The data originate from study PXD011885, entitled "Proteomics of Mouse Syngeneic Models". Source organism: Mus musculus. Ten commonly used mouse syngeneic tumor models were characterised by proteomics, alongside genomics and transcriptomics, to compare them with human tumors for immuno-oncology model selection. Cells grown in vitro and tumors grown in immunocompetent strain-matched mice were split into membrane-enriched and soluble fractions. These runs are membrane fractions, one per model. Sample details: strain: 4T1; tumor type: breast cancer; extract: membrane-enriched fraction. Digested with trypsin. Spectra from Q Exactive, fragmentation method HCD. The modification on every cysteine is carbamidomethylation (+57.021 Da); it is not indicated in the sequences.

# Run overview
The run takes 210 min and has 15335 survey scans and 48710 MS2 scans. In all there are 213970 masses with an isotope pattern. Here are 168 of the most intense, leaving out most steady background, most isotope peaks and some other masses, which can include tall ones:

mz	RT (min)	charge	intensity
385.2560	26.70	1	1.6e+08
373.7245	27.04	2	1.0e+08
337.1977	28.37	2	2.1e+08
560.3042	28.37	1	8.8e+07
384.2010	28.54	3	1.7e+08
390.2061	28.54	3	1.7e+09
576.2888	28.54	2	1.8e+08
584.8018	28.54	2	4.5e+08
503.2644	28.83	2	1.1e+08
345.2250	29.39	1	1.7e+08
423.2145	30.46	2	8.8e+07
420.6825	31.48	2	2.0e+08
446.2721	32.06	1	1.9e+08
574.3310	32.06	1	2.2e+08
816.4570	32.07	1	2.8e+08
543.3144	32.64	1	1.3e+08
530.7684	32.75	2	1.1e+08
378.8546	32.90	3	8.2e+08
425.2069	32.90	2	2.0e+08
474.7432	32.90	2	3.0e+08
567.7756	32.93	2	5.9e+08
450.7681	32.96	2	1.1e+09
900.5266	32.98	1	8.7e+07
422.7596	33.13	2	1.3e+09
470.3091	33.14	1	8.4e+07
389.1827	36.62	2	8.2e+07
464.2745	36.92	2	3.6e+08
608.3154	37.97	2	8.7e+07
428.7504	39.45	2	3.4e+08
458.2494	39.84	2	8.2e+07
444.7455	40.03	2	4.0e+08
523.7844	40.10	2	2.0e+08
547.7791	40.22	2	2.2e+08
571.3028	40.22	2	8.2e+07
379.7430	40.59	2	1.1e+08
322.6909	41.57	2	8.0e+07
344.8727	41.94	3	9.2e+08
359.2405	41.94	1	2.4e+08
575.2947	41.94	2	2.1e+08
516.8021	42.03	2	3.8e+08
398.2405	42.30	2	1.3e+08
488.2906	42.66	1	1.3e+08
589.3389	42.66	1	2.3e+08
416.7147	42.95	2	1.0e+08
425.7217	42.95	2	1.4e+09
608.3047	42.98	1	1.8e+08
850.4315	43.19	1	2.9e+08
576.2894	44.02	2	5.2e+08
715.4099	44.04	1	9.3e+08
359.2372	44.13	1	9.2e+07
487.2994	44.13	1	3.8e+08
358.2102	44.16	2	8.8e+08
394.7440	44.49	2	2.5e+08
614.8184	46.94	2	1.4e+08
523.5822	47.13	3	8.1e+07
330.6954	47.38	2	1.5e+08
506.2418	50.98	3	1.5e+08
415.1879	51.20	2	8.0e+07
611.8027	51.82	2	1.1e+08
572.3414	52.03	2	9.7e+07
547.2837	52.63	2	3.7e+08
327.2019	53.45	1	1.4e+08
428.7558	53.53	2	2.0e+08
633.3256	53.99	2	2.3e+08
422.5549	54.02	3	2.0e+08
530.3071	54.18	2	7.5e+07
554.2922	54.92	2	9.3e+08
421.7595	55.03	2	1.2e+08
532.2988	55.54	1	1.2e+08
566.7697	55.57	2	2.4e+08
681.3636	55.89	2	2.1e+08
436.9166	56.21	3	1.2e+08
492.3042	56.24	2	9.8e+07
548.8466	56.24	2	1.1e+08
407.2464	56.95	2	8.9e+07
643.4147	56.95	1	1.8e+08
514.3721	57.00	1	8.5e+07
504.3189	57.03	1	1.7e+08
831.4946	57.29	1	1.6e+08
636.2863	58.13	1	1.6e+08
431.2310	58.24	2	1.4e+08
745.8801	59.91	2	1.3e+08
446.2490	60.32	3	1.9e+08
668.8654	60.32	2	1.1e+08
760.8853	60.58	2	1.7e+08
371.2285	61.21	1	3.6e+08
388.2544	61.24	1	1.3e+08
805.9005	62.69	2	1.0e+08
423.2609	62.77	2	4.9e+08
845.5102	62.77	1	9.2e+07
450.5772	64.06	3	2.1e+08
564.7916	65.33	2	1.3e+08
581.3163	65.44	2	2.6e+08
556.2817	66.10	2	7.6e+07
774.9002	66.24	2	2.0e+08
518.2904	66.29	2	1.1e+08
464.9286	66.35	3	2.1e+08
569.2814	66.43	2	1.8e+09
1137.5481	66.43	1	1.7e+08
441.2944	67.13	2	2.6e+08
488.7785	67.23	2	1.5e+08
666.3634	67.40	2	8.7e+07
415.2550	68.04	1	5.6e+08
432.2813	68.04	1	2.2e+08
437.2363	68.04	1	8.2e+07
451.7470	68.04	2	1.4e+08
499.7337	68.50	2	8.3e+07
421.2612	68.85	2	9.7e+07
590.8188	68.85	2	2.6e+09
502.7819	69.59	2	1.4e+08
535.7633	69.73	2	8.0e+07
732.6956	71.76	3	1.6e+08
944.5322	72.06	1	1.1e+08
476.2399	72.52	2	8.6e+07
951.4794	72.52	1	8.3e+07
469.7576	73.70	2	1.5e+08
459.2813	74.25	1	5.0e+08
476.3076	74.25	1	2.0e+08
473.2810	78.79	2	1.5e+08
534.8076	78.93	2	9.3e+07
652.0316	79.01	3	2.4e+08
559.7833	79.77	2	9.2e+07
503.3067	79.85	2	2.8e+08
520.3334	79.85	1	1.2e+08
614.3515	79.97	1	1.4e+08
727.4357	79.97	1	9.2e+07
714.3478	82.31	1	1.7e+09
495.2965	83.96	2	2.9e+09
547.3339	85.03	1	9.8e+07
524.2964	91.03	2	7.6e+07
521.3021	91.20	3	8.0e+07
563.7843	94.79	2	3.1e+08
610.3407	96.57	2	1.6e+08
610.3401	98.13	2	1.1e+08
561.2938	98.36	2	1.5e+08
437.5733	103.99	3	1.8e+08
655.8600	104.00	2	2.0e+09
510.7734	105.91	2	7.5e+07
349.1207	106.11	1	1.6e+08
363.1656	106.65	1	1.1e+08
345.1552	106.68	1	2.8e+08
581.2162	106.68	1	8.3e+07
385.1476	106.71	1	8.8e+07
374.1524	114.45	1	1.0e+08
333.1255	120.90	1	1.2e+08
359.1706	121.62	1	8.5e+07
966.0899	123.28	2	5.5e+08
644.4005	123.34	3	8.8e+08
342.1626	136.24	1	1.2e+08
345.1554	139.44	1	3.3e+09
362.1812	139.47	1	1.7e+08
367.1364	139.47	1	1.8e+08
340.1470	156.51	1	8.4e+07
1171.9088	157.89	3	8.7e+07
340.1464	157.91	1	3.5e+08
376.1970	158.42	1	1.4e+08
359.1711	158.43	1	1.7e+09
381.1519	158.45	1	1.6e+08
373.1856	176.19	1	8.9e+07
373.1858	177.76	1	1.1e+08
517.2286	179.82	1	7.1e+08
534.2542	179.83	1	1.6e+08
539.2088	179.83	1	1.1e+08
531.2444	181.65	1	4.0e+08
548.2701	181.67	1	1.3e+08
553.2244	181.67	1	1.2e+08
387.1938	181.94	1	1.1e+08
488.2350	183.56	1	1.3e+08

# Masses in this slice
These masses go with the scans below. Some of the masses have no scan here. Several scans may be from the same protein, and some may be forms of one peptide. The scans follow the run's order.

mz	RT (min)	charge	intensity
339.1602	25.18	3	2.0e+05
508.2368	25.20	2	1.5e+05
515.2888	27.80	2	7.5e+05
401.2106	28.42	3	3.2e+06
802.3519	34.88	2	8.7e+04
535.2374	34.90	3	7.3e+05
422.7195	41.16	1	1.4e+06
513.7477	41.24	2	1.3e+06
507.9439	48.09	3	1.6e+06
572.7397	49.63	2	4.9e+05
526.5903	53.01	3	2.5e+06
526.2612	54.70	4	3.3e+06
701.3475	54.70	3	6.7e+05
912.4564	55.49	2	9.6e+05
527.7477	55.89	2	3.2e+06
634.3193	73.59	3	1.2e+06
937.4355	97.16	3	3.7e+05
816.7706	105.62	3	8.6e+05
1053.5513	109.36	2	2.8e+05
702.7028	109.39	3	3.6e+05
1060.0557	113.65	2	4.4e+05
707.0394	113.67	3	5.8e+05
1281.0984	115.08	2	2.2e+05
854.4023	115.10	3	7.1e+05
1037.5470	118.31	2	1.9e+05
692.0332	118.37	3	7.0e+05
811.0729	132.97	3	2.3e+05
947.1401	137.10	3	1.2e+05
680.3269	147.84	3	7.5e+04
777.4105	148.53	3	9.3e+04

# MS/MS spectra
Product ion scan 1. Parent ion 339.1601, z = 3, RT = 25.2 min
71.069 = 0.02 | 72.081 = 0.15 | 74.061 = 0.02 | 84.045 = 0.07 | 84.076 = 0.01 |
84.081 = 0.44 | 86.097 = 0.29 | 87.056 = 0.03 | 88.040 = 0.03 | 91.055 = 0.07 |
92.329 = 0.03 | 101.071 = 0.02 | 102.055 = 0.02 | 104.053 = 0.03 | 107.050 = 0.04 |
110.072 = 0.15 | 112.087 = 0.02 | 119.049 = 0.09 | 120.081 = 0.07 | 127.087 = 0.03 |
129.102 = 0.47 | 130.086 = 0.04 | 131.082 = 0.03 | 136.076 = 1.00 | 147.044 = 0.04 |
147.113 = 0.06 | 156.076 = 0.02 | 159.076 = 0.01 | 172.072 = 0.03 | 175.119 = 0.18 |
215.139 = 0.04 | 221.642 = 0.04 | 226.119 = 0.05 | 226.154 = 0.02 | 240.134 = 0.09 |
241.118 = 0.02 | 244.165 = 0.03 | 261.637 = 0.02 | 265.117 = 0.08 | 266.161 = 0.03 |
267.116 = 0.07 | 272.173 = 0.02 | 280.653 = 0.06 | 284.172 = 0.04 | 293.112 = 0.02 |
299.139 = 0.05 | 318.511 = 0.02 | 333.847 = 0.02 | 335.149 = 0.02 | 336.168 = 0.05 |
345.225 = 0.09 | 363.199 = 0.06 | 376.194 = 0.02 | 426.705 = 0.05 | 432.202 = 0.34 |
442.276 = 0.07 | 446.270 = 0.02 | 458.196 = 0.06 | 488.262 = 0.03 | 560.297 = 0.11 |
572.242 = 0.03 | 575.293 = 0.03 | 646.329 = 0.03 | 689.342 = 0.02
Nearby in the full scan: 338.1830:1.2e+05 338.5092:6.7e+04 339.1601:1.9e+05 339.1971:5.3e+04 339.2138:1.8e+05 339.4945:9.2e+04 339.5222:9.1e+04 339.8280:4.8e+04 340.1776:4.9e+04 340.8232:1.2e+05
Proposed peptide: YYEKPCR [99%]
Protein: Small ribosomal subunit protein bS21m (Mrps21, P58059)
Annotation:
- 84.05: immonium E-H2O
- 84.08: immonium K-NH3
- 102.06: immonium E
- 112.09: immonium R-NH3
- 136.08: immonium Y
- 175.12: y1
- 280.65: y4(2+)
- 299.14: a2
- 335.15: y2
- 336.17: y5-H2O(2+)
- 426.71: y6(2+)
- 432.20: y3
- 560.30: y4
- 689.34: y5

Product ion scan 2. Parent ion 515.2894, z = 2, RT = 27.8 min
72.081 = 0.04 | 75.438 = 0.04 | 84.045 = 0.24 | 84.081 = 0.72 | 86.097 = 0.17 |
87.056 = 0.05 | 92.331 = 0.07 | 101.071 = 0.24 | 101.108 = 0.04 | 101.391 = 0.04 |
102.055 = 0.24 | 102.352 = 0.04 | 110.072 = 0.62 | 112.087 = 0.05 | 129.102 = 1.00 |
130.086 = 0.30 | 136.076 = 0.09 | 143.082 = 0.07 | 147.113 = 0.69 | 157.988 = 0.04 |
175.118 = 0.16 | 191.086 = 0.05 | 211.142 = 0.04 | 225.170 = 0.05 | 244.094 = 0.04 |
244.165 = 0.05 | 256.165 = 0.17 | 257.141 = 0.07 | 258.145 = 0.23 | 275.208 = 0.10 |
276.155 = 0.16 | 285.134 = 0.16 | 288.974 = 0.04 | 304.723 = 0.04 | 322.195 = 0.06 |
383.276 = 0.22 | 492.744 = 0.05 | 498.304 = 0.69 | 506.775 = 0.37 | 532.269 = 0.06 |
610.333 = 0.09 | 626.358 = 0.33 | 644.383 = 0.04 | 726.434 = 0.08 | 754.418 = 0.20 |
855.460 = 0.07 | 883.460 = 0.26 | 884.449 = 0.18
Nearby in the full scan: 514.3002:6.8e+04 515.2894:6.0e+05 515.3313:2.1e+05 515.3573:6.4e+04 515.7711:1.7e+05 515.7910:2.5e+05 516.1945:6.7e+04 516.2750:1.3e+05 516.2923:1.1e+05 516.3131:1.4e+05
Proposed peptide: RLLDQQEK [99%]
Protein: Solute carrier family 38 member 10 (Slc38a10, Q5I012)
Annotation:
- 84.05: immonium E-H2O
- 84.08: immonium K-NH3
- 86.10: immonium L/I
- 101.07: immonium Q
- 101.11: immonium K
- 102.06: immonium E
- 112.09: immonium R-NH3
- 129.10: y1-H2O
- 130.09: y1-NH3
- 147.11: y1
- 244.09: internal DQ
- 258.15: y2-H2O
- 276.16: y2
- 383.28: b3
- 498.30: b4
- 506.78: precursor-NH3(2+)
- 532.27: y4
- 626.36: b5
- 754.42: b6
- 855.46: y7-H2O
- 883.46: b7

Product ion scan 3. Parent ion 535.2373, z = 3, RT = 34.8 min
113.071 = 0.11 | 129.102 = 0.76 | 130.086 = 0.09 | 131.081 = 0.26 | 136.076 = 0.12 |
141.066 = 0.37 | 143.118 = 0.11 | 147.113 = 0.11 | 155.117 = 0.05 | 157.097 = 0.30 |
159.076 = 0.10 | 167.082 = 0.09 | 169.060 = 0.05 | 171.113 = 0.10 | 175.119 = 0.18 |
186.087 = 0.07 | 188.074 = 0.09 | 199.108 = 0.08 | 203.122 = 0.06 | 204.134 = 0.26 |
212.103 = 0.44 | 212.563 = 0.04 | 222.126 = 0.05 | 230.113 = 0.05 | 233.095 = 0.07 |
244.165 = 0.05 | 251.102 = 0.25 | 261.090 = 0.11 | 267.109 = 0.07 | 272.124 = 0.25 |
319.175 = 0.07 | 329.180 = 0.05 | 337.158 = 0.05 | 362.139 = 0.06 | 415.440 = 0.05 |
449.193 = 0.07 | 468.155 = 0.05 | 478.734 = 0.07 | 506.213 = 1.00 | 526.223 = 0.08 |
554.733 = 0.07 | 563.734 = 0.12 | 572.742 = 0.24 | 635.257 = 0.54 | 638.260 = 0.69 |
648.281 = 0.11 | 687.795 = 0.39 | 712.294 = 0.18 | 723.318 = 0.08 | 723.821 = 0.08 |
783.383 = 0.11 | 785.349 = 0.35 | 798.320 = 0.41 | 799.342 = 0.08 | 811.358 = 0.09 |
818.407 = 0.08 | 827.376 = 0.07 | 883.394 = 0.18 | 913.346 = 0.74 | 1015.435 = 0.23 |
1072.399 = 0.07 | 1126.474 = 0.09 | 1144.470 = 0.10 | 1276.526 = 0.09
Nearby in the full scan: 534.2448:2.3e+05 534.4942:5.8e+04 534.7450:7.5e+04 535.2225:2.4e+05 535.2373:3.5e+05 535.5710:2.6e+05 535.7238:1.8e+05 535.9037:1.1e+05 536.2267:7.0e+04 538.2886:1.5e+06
Proposed peptide: GTAVMETEHEEGEGK [99%]
Protein: Piezo-type mechanosensitive ion channel component 1 (Piezo1, E2JF22)
Annotation:
- 129.10: y1-H2O
- 130.09: y1-NH3
- 131.08: a2
- 141.07: b2-H2O
- 147.11: y1
- 159.08: b2
- 204.13: y2
- 212.10: b3-H2O
- 230.11: b3
- 329.18: b4
- 362.14: internal MET
- 563.73: y10-H2O(2+)
- 572.74: y10(2+)
- 638.26: y11(2+)
- 648.28: y6
- 687.80: y12(2+)
- 723.32: y13(2+)
- 723.82: y13(2+) iso1
- 785.35: y7
- 1015.44: y9
- 1126.47: y10-H2O
- 1144.47: y10
Looks chimeric with: GVDYEGGGCR (2+, m/z 535.22): b2 157.10, y1 175.12, b3 272.12, y4 449.19, y5 506.21, y6 635.26, y7 798.32, y8 913.35

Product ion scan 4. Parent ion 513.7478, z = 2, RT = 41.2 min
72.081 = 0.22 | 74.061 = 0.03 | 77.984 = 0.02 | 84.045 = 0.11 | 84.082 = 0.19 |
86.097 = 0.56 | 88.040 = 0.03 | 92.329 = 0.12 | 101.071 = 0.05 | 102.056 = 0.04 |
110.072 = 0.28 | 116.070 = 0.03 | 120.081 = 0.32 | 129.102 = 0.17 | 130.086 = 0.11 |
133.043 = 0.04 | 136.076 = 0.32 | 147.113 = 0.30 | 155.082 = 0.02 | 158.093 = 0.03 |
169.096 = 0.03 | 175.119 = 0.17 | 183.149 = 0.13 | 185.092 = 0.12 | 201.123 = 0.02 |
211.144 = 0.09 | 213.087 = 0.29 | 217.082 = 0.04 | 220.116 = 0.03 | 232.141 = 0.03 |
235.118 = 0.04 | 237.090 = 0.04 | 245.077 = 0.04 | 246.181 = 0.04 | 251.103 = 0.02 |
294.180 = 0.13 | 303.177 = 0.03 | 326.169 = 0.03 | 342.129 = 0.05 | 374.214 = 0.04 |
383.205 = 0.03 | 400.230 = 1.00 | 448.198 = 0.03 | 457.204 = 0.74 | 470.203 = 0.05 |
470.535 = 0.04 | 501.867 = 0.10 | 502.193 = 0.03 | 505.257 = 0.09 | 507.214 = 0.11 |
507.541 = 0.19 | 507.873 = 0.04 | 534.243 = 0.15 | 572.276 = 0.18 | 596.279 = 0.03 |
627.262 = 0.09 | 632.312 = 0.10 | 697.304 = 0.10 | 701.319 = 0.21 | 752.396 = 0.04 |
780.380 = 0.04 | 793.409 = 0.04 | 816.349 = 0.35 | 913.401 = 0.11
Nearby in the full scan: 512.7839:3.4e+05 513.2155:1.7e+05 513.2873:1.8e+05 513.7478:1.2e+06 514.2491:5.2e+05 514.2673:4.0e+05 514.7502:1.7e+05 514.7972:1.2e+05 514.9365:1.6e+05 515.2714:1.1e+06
Proposed peptide: LPDEGDPAGR [99%]
Protein: Solute carrier family 38 member 10 (Slc38a10, Q5I012)
Annotation:
- 84.05: immonium E-H2O
- 86.10: immonium L/I
- 88.04: immonium D
- 102.06: immonium E
- 158.09: y1-NH3
- 169.10: internal PA
- 175.12: y1
- 183.15: a2
- 185.09: internal PD-CO
- 211.14: b2
- 213.09: internal PD
- 217.08: internal DE-CO
- 232.14: y2
- 245.08: internal DE
- 303.18: y3
- 326.17: b3
- 342.13: internal PDE
- 383.21: y4-NH3
- 400.23: y4
- 448.20: y9-H2O(2+)
- 457.20: y9(2+)
- 572.28: y6
- 627.26: b6
- 701.32: y7
- 816.35: y8
- 913.40: y9

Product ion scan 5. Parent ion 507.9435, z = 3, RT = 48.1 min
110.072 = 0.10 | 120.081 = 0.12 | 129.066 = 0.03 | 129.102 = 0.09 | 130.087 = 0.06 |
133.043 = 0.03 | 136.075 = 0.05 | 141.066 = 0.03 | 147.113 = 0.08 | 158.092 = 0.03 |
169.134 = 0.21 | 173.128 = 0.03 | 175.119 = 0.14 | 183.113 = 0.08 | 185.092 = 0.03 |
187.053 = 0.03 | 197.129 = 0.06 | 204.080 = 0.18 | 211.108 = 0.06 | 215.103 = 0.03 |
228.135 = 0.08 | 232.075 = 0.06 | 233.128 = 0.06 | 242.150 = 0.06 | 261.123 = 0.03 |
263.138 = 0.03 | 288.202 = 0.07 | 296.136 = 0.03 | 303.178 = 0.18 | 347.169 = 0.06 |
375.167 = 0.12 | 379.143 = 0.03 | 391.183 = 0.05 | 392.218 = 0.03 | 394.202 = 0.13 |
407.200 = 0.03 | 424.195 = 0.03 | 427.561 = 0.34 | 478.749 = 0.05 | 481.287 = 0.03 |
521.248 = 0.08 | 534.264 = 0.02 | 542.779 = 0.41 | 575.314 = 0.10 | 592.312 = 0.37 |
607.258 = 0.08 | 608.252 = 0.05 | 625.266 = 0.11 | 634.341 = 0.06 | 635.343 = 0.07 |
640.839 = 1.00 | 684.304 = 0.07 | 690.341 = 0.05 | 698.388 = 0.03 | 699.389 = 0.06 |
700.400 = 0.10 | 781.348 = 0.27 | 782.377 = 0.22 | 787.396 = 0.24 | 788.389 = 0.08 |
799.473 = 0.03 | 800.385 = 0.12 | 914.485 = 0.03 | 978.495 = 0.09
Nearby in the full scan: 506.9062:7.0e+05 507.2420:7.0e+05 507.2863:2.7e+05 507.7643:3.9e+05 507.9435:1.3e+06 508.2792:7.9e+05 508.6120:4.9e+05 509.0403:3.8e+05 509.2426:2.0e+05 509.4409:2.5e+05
Proposed peptide: AGLPVQRPEAAEQR [99%]
Protein: Solute carrier family 38 member 10 (Slc38a10, Q5I012)
Annotation:
- 129.07: b2
- 158.09: y1-NH3
- 175.12: y1
- 242.15: b3
- 303.18: y2
- 427.56: y11(3+)
- 478.75: y8(2+)
- 481.29: internal PVQR
- 534.26: y9-NH3(2+)
- 542.78: y9(2+)
- 592.31: y10(2+)
- 640.84: y11(2+)
- 782.38: y7-H2O
- 800.39: y7

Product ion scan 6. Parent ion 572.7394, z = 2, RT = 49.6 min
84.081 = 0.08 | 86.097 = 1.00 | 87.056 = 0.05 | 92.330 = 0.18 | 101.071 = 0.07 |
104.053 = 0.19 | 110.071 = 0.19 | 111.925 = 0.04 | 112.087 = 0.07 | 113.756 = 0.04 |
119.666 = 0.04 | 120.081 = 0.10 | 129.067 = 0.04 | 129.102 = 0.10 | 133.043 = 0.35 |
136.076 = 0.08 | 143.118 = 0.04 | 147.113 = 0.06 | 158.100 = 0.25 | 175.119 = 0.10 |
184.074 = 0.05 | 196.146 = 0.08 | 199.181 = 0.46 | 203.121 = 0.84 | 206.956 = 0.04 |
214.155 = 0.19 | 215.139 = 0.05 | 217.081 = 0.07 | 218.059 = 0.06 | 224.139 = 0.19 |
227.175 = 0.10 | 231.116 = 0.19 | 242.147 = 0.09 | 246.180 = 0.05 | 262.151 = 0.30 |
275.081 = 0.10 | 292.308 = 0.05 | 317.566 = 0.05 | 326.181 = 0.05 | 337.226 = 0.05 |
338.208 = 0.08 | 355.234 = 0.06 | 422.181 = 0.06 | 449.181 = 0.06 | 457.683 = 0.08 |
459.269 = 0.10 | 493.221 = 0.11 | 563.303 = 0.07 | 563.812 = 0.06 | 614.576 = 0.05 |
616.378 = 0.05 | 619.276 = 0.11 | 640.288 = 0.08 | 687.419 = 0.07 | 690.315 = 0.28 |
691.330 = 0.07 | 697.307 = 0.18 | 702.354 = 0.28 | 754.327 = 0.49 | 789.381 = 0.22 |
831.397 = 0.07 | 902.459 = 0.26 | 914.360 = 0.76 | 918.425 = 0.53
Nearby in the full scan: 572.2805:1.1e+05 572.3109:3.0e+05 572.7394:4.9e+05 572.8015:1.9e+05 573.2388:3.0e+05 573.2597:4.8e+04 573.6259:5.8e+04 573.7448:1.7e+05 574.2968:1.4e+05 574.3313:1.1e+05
Proposed peptide: MVCGGFACSR [99%]
Protein: Tetraspanin-31 (Tspan31, Q9CQ88)
Annotation:
- 104.05: immonium M
- 112.09: immonium R-NH3
- 120.08: immonium F
- 133.04: immonium C(cam)
- 175.12: y1
- 203.12: a2
- 231.12: b2
- 262.15: y2
- 275.08: internal CGG
- 422.18: y3
- 457.68: y8(2+)
- 493.22: y4
- 640.29: y5
- 697.31: y6
- 754.33: y7
- 914.36: y8
Looks chimeric with: QLIVANAGDSR (2+, m/z 572.31): b2 242.15, b3 355.23, y6 619.28, y7 690.32, y8 789.38

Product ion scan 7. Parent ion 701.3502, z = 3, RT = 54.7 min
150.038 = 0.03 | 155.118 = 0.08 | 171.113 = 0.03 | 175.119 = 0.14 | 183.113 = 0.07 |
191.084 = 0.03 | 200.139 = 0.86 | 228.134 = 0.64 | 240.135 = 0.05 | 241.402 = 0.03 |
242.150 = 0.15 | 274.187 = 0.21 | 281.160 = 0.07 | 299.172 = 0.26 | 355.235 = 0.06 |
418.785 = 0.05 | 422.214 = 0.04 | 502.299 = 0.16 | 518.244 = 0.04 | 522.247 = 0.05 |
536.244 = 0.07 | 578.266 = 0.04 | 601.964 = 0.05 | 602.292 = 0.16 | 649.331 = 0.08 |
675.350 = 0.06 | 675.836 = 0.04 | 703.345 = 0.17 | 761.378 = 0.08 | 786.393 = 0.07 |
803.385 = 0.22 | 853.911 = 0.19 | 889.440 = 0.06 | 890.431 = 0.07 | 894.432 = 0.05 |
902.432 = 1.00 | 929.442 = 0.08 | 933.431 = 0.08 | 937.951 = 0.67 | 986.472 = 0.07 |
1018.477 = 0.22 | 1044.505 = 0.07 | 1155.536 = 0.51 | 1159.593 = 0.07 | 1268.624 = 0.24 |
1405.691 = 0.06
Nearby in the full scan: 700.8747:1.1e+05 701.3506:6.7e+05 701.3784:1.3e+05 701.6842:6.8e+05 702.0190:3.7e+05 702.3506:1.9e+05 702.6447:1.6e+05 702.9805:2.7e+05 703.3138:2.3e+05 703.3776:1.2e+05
Proposed peptide: NIAPTAEHLHEQSGDVEVR [99%]
Protein: ATPase family AAA domain-containing protein 2 (Atad2, G3X963)
Annotation:
- 175.12: y1
- 200.14: a2
- 228.13: b2
- 274.19: y2
- 281.16: b3-H2O
- 299.17: b3
- 502.30: y4
- 536.24: internal PTAEH
- 578.27: y10(2+)
- 649.33: internal PTAEHL
- 703.35: y12(2+)
- 761.38: y7
- 803.39: y14(2+)
- 853.91: y15(2+)
- 889.44: y8
- 902.43: y16(2+)
- 929.44: y17-NH3(2+)
- 937.95: y17(2+)
- 1018.48: y9
- 1155.54: y10
- 1268.62: y11
- 1405.69: y12

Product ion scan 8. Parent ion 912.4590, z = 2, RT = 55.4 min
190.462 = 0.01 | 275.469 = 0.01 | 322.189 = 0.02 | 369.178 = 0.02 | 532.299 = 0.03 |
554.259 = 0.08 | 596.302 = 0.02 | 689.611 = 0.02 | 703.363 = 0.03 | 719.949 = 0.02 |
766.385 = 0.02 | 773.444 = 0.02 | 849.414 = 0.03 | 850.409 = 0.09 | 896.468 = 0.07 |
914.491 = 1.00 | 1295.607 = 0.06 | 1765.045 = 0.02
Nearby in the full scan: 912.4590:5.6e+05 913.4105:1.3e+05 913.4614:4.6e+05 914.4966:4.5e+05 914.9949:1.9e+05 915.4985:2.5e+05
Proposed peptide: LWKDSGVQACFNRSR [60%]
Protein: Guanine nucleotide-binding protein G(i) subunit alpha-1 (Gnai1, B2RSH2), if the peptide is right
Annotation:
- 532.30: y4
- 896.47: b8-H2O
- 914.49: b8

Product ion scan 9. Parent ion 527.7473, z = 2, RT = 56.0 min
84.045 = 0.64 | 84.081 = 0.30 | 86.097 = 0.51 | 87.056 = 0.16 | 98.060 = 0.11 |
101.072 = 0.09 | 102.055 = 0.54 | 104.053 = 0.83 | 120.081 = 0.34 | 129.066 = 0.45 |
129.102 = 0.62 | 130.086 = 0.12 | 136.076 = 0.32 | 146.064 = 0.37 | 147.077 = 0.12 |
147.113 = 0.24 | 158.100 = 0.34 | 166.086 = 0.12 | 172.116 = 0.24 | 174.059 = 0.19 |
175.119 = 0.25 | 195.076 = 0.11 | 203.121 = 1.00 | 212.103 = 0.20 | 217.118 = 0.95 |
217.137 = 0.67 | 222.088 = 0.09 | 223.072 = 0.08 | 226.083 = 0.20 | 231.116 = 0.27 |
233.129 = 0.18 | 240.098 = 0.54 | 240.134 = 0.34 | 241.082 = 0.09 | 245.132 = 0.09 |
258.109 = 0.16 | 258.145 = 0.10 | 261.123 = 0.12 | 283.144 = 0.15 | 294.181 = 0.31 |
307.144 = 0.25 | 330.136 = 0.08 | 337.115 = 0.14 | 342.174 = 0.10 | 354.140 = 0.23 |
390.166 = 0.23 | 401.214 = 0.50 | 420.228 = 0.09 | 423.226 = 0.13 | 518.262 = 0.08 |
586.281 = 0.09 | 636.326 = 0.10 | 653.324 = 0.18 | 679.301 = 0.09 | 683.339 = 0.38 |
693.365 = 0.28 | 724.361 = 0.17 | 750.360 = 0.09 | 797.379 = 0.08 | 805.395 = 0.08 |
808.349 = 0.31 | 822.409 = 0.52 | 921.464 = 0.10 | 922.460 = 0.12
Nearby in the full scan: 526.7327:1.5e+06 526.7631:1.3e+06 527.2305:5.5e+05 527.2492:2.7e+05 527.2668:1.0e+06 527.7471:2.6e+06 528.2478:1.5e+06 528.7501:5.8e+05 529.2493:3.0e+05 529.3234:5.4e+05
Proposed peptide: EQNPYEKF [99%]
Protein: Pituitary tumor-transforming gene 1 protein-interacting protein (Pttg1ip, Q8R143)
Annotation:
- 84.05: immonium E-H2O
- 84.08: immonium K-NH3
- 87.06: immonium N
- 101.07: immonium Q
- 102.06: a1
- 120.08: immonium F
- 136.08: immonium Y
- 166.09: y1
- 240.10: b2-H2O
- 241.08: b2-NH3
- 258.11: b2
- 294.18: y2
- 342.17: y5(2+)
- 354.14: b3-H2O
- 390.17: internal PYE
- 423.23: y3
- 518.26: internal PYEK
- 586.28: y4
- 683.34: y5
- 797.38: y6

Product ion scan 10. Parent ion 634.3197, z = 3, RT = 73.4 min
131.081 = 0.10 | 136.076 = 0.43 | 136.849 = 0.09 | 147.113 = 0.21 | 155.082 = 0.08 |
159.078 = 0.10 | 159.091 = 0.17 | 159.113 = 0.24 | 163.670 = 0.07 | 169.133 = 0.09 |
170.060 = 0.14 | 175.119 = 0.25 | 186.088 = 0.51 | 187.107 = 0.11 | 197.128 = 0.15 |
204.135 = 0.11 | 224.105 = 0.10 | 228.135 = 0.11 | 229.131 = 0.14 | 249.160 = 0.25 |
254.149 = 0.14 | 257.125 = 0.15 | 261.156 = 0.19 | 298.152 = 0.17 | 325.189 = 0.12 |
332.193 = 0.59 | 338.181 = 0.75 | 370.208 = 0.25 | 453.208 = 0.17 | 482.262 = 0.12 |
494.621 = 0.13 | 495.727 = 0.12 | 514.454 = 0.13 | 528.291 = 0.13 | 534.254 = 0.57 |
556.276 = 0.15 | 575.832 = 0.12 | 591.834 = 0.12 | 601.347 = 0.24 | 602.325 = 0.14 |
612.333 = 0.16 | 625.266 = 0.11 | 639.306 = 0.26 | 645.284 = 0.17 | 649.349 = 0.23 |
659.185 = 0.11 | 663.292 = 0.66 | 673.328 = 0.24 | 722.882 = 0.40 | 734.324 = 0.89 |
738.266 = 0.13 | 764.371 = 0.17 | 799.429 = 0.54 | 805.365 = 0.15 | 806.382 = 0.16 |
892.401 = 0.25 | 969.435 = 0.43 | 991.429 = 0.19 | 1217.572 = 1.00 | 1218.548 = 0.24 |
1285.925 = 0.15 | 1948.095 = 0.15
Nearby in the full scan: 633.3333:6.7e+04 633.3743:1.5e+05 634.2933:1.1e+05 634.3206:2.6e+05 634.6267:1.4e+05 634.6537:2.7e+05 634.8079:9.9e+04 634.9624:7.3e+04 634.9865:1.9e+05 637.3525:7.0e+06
Proposed peptide: AGGALWKPVESAAESDAGGK [99%]
Protein: Solute carrier family 38 member 10 (Slc38a10, Q5I012)
Annotation:
- 131.08: y3(2+)
- 147.11: y1
- 159.08: internal SA
- 159.09: immonium W
- 169.13: internal PV-CO
- 186.09: b3
- 187.11: y2-NH3
- 197.13: internal PV
- 204.14: y2
- 229.13: a4
- 257.13: b4
- 261.16: y3
- 332.19: y4
- 370.21: b5
- 534.25: y6
- 645.28: y7-H2O
- 663.29: y7
- 673.33: y14(2+)
- 734.32: y8
- 805.37: y9
- 892.40: y10
- 1217.57: y13

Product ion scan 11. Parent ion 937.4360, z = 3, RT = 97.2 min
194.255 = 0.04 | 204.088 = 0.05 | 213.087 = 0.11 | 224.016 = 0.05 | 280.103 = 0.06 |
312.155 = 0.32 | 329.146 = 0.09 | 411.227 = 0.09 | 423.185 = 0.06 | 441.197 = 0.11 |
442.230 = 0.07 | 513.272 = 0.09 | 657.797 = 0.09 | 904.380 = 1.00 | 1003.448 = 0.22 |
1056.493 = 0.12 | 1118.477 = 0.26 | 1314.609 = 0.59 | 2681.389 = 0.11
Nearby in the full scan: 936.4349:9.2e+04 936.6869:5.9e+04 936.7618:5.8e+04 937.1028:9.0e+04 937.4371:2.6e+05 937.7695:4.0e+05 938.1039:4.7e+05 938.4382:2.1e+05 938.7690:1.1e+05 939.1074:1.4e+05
Proposed peptide: AEQLASGGDLNPDVEPVDVPEDEMAGR [90%]
Protein: Piezo-type mechanosensitive ion channel component 1 (Piezo1, E2JF22)
Annotation:
- 213.09: internal PD
- 312.16: internal PDV
- 329.15: b3
- 411.23: internal PVDV
- 441.20: internal PDVE
- 442.23: b4
- 513.27: b5
- 657.80: y12(2+)
- 904.38: y8
- 1003.45: y9
- 1056.49: b11
- 1118.48: y10
- 1314.61: y12

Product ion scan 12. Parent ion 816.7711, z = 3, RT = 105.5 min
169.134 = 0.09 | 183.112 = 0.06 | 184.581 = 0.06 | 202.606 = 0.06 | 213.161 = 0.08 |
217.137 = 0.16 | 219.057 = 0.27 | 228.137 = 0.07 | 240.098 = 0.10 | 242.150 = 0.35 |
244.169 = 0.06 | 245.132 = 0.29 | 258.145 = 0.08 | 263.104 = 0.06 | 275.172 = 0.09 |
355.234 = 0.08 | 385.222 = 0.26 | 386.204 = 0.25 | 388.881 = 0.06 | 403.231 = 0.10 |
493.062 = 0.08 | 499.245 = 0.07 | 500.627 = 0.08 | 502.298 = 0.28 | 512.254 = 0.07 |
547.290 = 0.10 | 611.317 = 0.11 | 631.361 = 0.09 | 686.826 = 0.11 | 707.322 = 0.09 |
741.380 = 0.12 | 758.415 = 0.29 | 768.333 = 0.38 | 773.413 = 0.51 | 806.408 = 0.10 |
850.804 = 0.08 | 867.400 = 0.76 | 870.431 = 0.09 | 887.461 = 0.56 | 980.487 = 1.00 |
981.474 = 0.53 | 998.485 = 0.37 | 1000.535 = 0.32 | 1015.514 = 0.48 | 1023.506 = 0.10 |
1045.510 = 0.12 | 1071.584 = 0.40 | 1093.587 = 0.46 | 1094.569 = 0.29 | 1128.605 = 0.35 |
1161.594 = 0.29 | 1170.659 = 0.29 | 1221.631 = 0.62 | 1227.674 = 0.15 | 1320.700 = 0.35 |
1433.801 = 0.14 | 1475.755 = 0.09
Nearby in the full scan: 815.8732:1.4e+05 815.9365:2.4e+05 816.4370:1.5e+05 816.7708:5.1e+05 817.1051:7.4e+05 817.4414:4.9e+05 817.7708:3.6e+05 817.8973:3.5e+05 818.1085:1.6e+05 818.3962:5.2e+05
Proposed peptide: AEMLDHAVLLQVIQEQQVQQK [99%]
Protein: Solute carrier family 38 member 10 (Slc38a10, Q5I012)
Annotation:
- 213.16: internal VL
- 217.14: internal ML-CO
- 228.14: internal QV
- 242.15: internal LQ
- 245.13: internal ML
- 258.15: y2-NH3
- 275.17: y2
- 355.23: internal LLQ
- 385.22: y3-H2O
- 386.20: y3-NH3
- 403.23: y3
- 502.30: y4
- 547.29: b10(2+)
- 611.32: b11(2+)
- 741.38: y6-NH3
- 758.42: y6
- 768.33: b7
- 867.40: b8
- 870.43: y7-NH3
- 887.46: y7
- 980.49: b9
- 998.49: y8-NH3
- 1015.51: y8
- 1093.59: b10
- 1128.61: y9
- 1221.63: b11
- 1227.67: y10
- 1320.70: b12
- 1433.80: b13

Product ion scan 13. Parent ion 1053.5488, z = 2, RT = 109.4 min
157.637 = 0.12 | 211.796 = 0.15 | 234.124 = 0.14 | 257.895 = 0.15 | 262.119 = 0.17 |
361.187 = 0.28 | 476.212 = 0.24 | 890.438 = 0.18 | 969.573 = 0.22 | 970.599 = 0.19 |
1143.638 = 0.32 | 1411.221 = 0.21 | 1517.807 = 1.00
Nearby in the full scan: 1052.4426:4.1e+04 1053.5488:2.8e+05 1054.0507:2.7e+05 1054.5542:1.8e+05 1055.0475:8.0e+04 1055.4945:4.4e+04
Proposed peptide: NFVDLPNYSSPNALVLNTK [90%]
Protein: Piezo-type mechanosensitive ion channel component 1 (Piezo1, E2JF22)
Annotation:
- 234.12: a2
- 262.12: b2
- 361.19: b3
- 476.21: b4
- 969.57: y9
- 1143.64: y11
- 1517.81: y14

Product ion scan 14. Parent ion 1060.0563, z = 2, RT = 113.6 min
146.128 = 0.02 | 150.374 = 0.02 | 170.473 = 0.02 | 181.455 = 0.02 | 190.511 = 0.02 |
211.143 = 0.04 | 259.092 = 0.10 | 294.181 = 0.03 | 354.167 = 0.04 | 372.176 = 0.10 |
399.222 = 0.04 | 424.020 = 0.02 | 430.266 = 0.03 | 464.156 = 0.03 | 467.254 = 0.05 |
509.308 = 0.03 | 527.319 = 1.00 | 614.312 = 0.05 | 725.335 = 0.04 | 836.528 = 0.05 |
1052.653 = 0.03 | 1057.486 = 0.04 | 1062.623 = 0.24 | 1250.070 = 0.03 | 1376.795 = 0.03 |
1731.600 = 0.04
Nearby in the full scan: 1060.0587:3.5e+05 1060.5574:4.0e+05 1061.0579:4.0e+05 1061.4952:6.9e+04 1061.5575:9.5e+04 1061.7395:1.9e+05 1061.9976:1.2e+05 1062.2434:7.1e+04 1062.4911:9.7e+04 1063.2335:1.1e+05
Proposed peptide: EELIEEWQPEPLVPPVSK [90%]
Protein: Serine palmitoyltransferase 1 (Sptlc1, O35704)
Annotation:
- 211.14: internal PL
- 259.09: b2
- 294.18: internal VPP
- 354.17: b3-H2O
- 372.18: b3
- 430.27: y4
- 467.25: b4-H2O
- 509.31: y5-H2O
- 527.32: y5
- 614.31: b5
- 725.34: b6-H2O
- 836.53: y8
- 1057.49: b8
- 1062.62: y10

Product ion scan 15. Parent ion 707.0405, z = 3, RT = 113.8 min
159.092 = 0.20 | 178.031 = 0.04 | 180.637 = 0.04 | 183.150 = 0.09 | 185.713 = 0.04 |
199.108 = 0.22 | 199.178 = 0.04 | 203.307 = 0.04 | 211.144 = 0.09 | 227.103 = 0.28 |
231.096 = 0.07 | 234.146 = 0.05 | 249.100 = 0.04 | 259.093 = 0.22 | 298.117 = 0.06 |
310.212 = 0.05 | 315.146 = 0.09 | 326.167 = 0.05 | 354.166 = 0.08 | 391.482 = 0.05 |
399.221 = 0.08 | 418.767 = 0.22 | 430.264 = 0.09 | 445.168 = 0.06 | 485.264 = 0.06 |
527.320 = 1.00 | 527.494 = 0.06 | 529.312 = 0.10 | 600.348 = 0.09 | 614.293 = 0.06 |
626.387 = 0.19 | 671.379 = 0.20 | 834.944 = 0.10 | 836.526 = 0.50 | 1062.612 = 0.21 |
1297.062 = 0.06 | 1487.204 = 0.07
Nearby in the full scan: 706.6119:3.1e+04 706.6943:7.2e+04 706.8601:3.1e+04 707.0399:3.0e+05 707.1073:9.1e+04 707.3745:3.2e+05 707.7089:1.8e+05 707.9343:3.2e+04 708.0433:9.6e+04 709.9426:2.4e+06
The same neutral mass as scan 14, in a different charge state and at about the same time. Shared peaks include scan 14's b2, y4, y5, y8 and y10.
Proposed peptide: EELIEEWQPEPLVPPVSK [99%]
Protein: Serine palmitoyltransferase 1 (Sptlc1, O35704)
Annotation:
- 159.09: immonium W
- 183.15: internal PL-CO
- 199.11: internal PE-CO
- 211.14: internal PL
- 227.10: internal PE
- 231.10: a2
- 234.15: y2
- 259.09: b2
- 310.21: internal PLV
- 315.15: internal WQ
- 354.17: b3-H2O
- 418.77: y8(2+)
- 430.26: y4
- 485.26: b4
- 527.32: y5
- 626.39: y6
- 836.53: y8
- 1062.61: y10

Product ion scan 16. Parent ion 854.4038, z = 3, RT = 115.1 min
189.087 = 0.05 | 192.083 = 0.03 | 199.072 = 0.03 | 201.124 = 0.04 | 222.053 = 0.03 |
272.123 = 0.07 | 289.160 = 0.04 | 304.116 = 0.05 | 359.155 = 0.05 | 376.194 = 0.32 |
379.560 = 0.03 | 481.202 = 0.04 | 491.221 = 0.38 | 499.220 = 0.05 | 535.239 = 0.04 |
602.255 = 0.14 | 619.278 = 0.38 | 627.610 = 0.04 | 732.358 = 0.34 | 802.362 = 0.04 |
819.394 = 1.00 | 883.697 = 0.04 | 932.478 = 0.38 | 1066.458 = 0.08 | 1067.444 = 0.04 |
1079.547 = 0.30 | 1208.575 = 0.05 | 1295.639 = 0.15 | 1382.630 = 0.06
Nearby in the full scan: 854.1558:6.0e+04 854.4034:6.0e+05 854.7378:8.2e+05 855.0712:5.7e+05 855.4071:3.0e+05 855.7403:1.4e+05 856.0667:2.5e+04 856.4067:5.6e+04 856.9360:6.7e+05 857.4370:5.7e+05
Proposed peptide: STTSSATDSLDLSSEFLSLQDSGGR [99%]
Protein: ATPase family AAA domain-containing protein 2 (Atad2, G3X963)
Annotation:
- 189.09: b2
- 201.12: internal SL
- 272.12: b3-H2O
- 289.16: y3
- 304.12: internal TDS
- 359.16: b4-H2O
- 376.19: y4
- 491.22: y5
- 535.24: b6
- 602.26: y6-NH3
- 619.28: y6
- 732.36: y7
- 802.36: y8-NH3
- 819.39: y8
- 932.48: y9
- 1066.46: b11
- 1079.55: y10
- 1208.58: y11
- 1295.64: y12
- 1382.63: y13

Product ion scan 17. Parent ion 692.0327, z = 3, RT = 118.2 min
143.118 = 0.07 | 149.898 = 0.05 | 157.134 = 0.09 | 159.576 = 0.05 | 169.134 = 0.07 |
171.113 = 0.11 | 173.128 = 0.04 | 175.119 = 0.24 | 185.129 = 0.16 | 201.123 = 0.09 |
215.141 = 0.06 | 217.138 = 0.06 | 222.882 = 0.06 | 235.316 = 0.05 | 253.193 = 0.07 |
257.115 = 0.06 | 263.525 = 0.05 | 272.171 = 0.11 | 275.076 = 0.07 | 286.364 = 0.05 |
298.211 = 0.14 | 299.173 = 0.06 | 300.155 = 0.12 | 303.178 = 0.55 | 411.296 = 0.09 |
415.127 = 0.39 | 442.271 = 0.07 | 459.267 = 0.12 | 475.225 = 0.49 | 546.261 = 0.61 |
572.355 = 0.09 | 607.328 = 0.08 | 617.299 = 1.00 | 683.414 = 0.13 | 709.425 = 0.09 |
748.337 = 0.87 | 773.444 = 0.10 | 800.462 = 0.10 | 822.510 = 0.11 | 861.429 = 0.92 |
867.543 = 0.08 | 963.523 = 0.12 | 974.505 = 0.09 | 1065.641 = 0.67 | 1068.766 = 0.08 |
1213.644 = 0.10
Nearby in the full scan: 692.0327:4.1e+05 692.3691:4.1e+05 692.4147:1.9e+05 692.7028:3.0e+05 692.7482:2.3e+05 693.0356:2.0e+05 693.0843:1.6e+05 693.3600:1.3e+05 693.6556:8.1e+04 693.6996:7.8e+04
Proposed peptide: ALLLTNTLGCGVLMAAGDGAR [99%]
Protein: Mpv17-like protein 2 (Mpv17l2, Q8VIK2)
Annotation:
- 143.12: internal LG-CO
- 157.13: a2
- 171.11: internal LG
- 175.12: y1
- 185.13: b2
- 215.14: internal LT
- 298.21: b3
- 303.18: y3
- 411.30: b4
- 475.23: y5
- 546.26: y6
- 617.30: y7
- 709.43: b7-H2O
- 748.34: y8
- 822.51: b8-H2O
- 861.43: y9
- 1213.64: b12

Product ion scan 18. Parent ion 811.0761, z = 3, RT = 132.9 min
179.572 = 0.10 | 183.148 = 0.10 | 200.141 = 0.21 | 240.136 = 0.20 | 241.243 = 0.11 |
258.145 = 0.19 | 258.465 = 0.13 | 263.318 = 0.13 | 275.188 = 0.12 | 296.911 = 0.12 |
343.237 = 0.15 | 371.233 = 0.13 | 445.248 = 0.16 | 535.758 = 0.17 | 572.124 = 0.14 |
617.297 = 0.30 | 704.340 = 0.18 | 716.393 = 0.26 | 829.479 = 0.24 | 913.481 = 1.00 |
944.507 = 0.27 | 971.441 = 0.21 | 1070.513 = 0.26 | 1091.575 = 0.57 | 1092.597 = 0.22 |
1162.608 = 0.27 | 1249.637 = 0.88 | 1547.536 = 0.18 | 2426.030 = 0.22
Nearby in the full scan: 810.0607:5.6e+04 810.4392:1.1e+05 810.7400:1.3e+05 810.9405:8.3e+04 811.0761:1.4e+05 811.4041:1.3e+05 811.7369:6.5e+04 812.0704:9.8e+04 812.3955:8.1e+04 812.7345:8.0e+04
Proposed peptide: SPEEGAWTLVYAAAAPELEGVGGR as its M+1 isotope [60%]
Protein: Polyprenol dehydrogenase (Dhrsx, Q8VBZ0), if the peptide is right
Annotation:
- 240.14: internal AAP
- 445.25: y5
- 913.48: y9
- 971.44: b9
- 1070.51: b10

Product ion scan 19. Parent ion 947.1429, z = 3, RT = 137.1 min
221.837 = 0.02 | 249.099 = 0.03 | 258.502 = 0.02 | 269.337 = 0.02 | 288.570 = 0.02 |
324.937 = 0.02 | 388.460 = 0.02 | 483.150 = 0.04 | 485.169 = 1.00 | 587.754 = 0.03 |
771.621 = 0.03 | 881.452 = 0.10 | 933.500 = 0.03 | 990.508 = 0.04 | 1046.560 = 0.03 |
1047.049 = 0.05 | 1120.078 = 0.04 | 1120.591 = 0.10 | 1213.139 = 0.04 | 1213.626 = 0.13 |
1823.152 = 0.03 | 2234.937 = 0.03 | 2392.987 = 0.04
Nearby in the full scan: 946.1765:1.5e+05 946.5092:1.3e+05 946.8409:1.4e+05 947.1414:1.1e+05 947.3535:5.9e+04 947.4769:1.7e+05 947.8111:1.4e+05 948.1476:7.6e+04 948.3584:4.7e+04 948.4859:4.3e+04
Proposed peptide: GDLENAFLNLVQCIQN(deam)KPLYFADR [60%] / GDLENAFLN(deam)LVQCIQNKPLYFADR [10%] / GDLENAFLNLVQCIQ(deam)NKPLYFADR [10%] / GDLENAFLNLVQ(deam)CIQNKPLYFADR [10%]
The peaks do not settle the modification site.
Protein: Annexin A2 (Anxa2, P07356)
Annotation for the leading candidate:
- 881.45: y7
- 933.50: y15(2+)
- 990.51: y16(2+)
- 1047.05: y17(2+)
- 1120.59: y18(2+)
- 1213.14: y20(2+)

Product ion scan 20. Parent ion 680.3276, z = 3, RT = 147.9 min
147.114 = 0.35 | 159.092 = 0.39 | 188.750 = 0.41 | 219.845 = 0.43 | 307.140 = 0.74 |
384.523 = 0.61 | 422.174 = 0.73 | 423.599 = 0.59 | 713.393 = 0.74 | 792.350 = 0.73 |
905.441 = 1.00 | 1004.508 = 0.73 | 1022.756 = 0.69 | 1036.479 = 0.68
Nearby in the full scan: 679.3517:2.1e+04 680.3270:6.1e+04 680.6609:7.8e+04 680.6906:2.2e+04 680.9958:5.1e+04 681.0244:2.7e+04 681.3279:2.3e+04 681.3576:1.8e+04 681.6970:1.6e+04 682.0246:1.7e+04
Proposed peptide: ASDFLEWWVIELQDCK [90%]
Protein: Piezo-type mechanosensitive ion channel component 1 (Piezo1, E2JF22)
Annotation:
- 147.11: y1
- 159.09: immonium W
- 307.14: y2
- 422.17: y3
- 792.35: y6
- 905.44: y7
- 1004.51: y8

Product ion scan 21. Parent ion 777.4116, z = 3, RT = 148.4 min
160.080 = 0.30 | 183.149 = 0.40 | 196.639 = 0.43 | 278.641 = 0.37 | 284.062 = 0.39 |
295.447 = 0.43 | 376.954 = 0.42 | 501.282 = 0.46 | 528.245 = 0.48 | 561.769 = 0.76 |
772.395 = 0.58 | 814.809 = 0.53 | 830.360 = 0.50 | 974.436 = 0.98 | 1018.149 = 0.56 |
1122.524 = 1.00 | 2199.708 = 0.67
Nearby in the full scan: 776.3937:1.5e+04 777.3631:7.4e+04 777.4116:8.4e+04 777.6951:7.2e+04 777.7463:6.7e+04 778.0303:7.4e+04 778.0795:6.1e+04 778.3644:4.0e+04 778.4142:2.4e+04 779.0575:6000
Proposed peptide: AALDSSNLPLLLPGVEMEFWK [60%]
Protein: URB2 ribosome biogenesis 2 homolog (S. cerevisiae) (Urb2, E9Q7L1), if the peptide is right
Annotation:
- 561.77: y9(2+)
- 772.40: b8
- 1122.52: y9

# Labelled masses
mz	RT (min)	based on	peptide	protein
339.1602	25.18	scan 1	YYEKPCR	Mrps21
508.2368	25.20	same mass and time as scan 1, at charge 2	YYEKPCR	Mrps21
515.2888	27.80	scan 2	RLLDQQEK	Slc38a10
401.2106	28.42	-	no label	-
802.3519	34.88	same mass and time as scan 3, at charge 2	GTAVMETEHEEGEGK	Piezo1
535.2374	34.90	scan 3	GTAVMETEHEEGEGK	Piezo1
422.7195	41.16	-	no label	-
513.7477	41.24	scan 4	LPDEGDPAGR	Slc38a10
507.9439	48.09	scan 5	AGLPVQRPEAAEQR	Slc38a10
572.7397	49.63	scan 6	MVCGGFACSR	Tspan31
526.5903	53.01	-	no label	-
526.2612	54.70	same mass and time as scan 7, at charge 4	NIAPTAEHLHEQSGDVEVR	Atad2
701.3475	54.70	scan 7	NIAPTAEHLHEQSGDVEVR	Atad2
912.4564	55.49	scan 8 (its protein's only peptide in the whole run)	LWKDSGVQACFNRSR (uncertain)	Gnai1, if the peptide is right (rests on one peptide)
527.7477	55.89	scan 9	EQNPYEKF	Pttg1ip
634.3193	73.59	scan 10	AGGALWKPVESAAESDAGGK	Slc38a10
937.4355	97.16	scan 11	AEQLASGGDLNPDVEPVDVPEDEMAGR	Piezo1
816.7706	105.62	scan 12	AEMLDHAVLLQVIQEQQVQQK	Slc38a10
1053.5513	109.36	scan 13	NFVDLPNYSSPNALVLNTK	Piezo1
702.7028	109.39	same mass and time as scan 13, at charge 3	NFVDLPNYSSPNALVLNTK	Piezo1
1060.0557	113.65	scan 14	EELIEEWQPEPLVPPVSK	Sptlc1
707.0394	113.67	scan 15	EELIEEWQPEPLVPPVSK	Sptlc1
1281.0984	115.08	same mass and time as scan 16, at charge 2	STTSSATDSLDLSSEFLSLQDSGGR	Atad2
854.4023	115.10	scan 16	STTSSATDSLDLSSEFLSLQDSGGR	Atad2
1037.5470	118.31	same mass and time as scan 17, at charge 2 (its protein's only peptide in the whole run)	ALLLTNTLGCGVLMAAGDGAR	Mpv17l2 (rests on one peptide)
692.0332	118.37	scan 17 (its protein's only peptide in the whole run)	ALLLTNTLGCGVLMAAGDGAR	Mpv17l2 (rests on one peptide)
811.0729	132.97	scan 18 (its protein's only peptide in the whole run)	SPEEGAWTLVYAAAAPELEGVGGR as its M+1 isotope (uncertain)	Dhrsx, if the peptide is right (rests on one peptide)
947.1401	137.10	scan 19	GDLENAFLNLVQCIQN(deam)KPLYFADR (site uncertain)	Anxa2
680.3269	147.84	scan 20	ASDFLEWWVIELQDCK	Piezo1
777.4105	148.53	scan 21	AALDSSNLPLLLPGVEMEFWK (uncertain)	Urb2, if the peptide is right

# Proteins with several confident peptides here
- Scans 2, 4, 5, 10 and 12: 5 peptides of Solute carrier family 38 member 10 (Slc38a10, Q5I012). These scans cover residues 526-535, 626-659 and 690-718 of its 1090 residues.
- Scans 3, 11, 13 and 20: 4 peptides of Piezo-type mechanosensitive ion channel component 1 (Piezo1, E2JF22). These scans cover residues 296-314, 1465-1491, 1901-1915 and 2423-2438 of its 2547 residues.
- Scans 7 and 16: 2 peptides of ATPase family AAA domain-containing protein 2 (Atad2, G3X963). These scans cover residues 14-38 and 135-153 of its 1364 residues.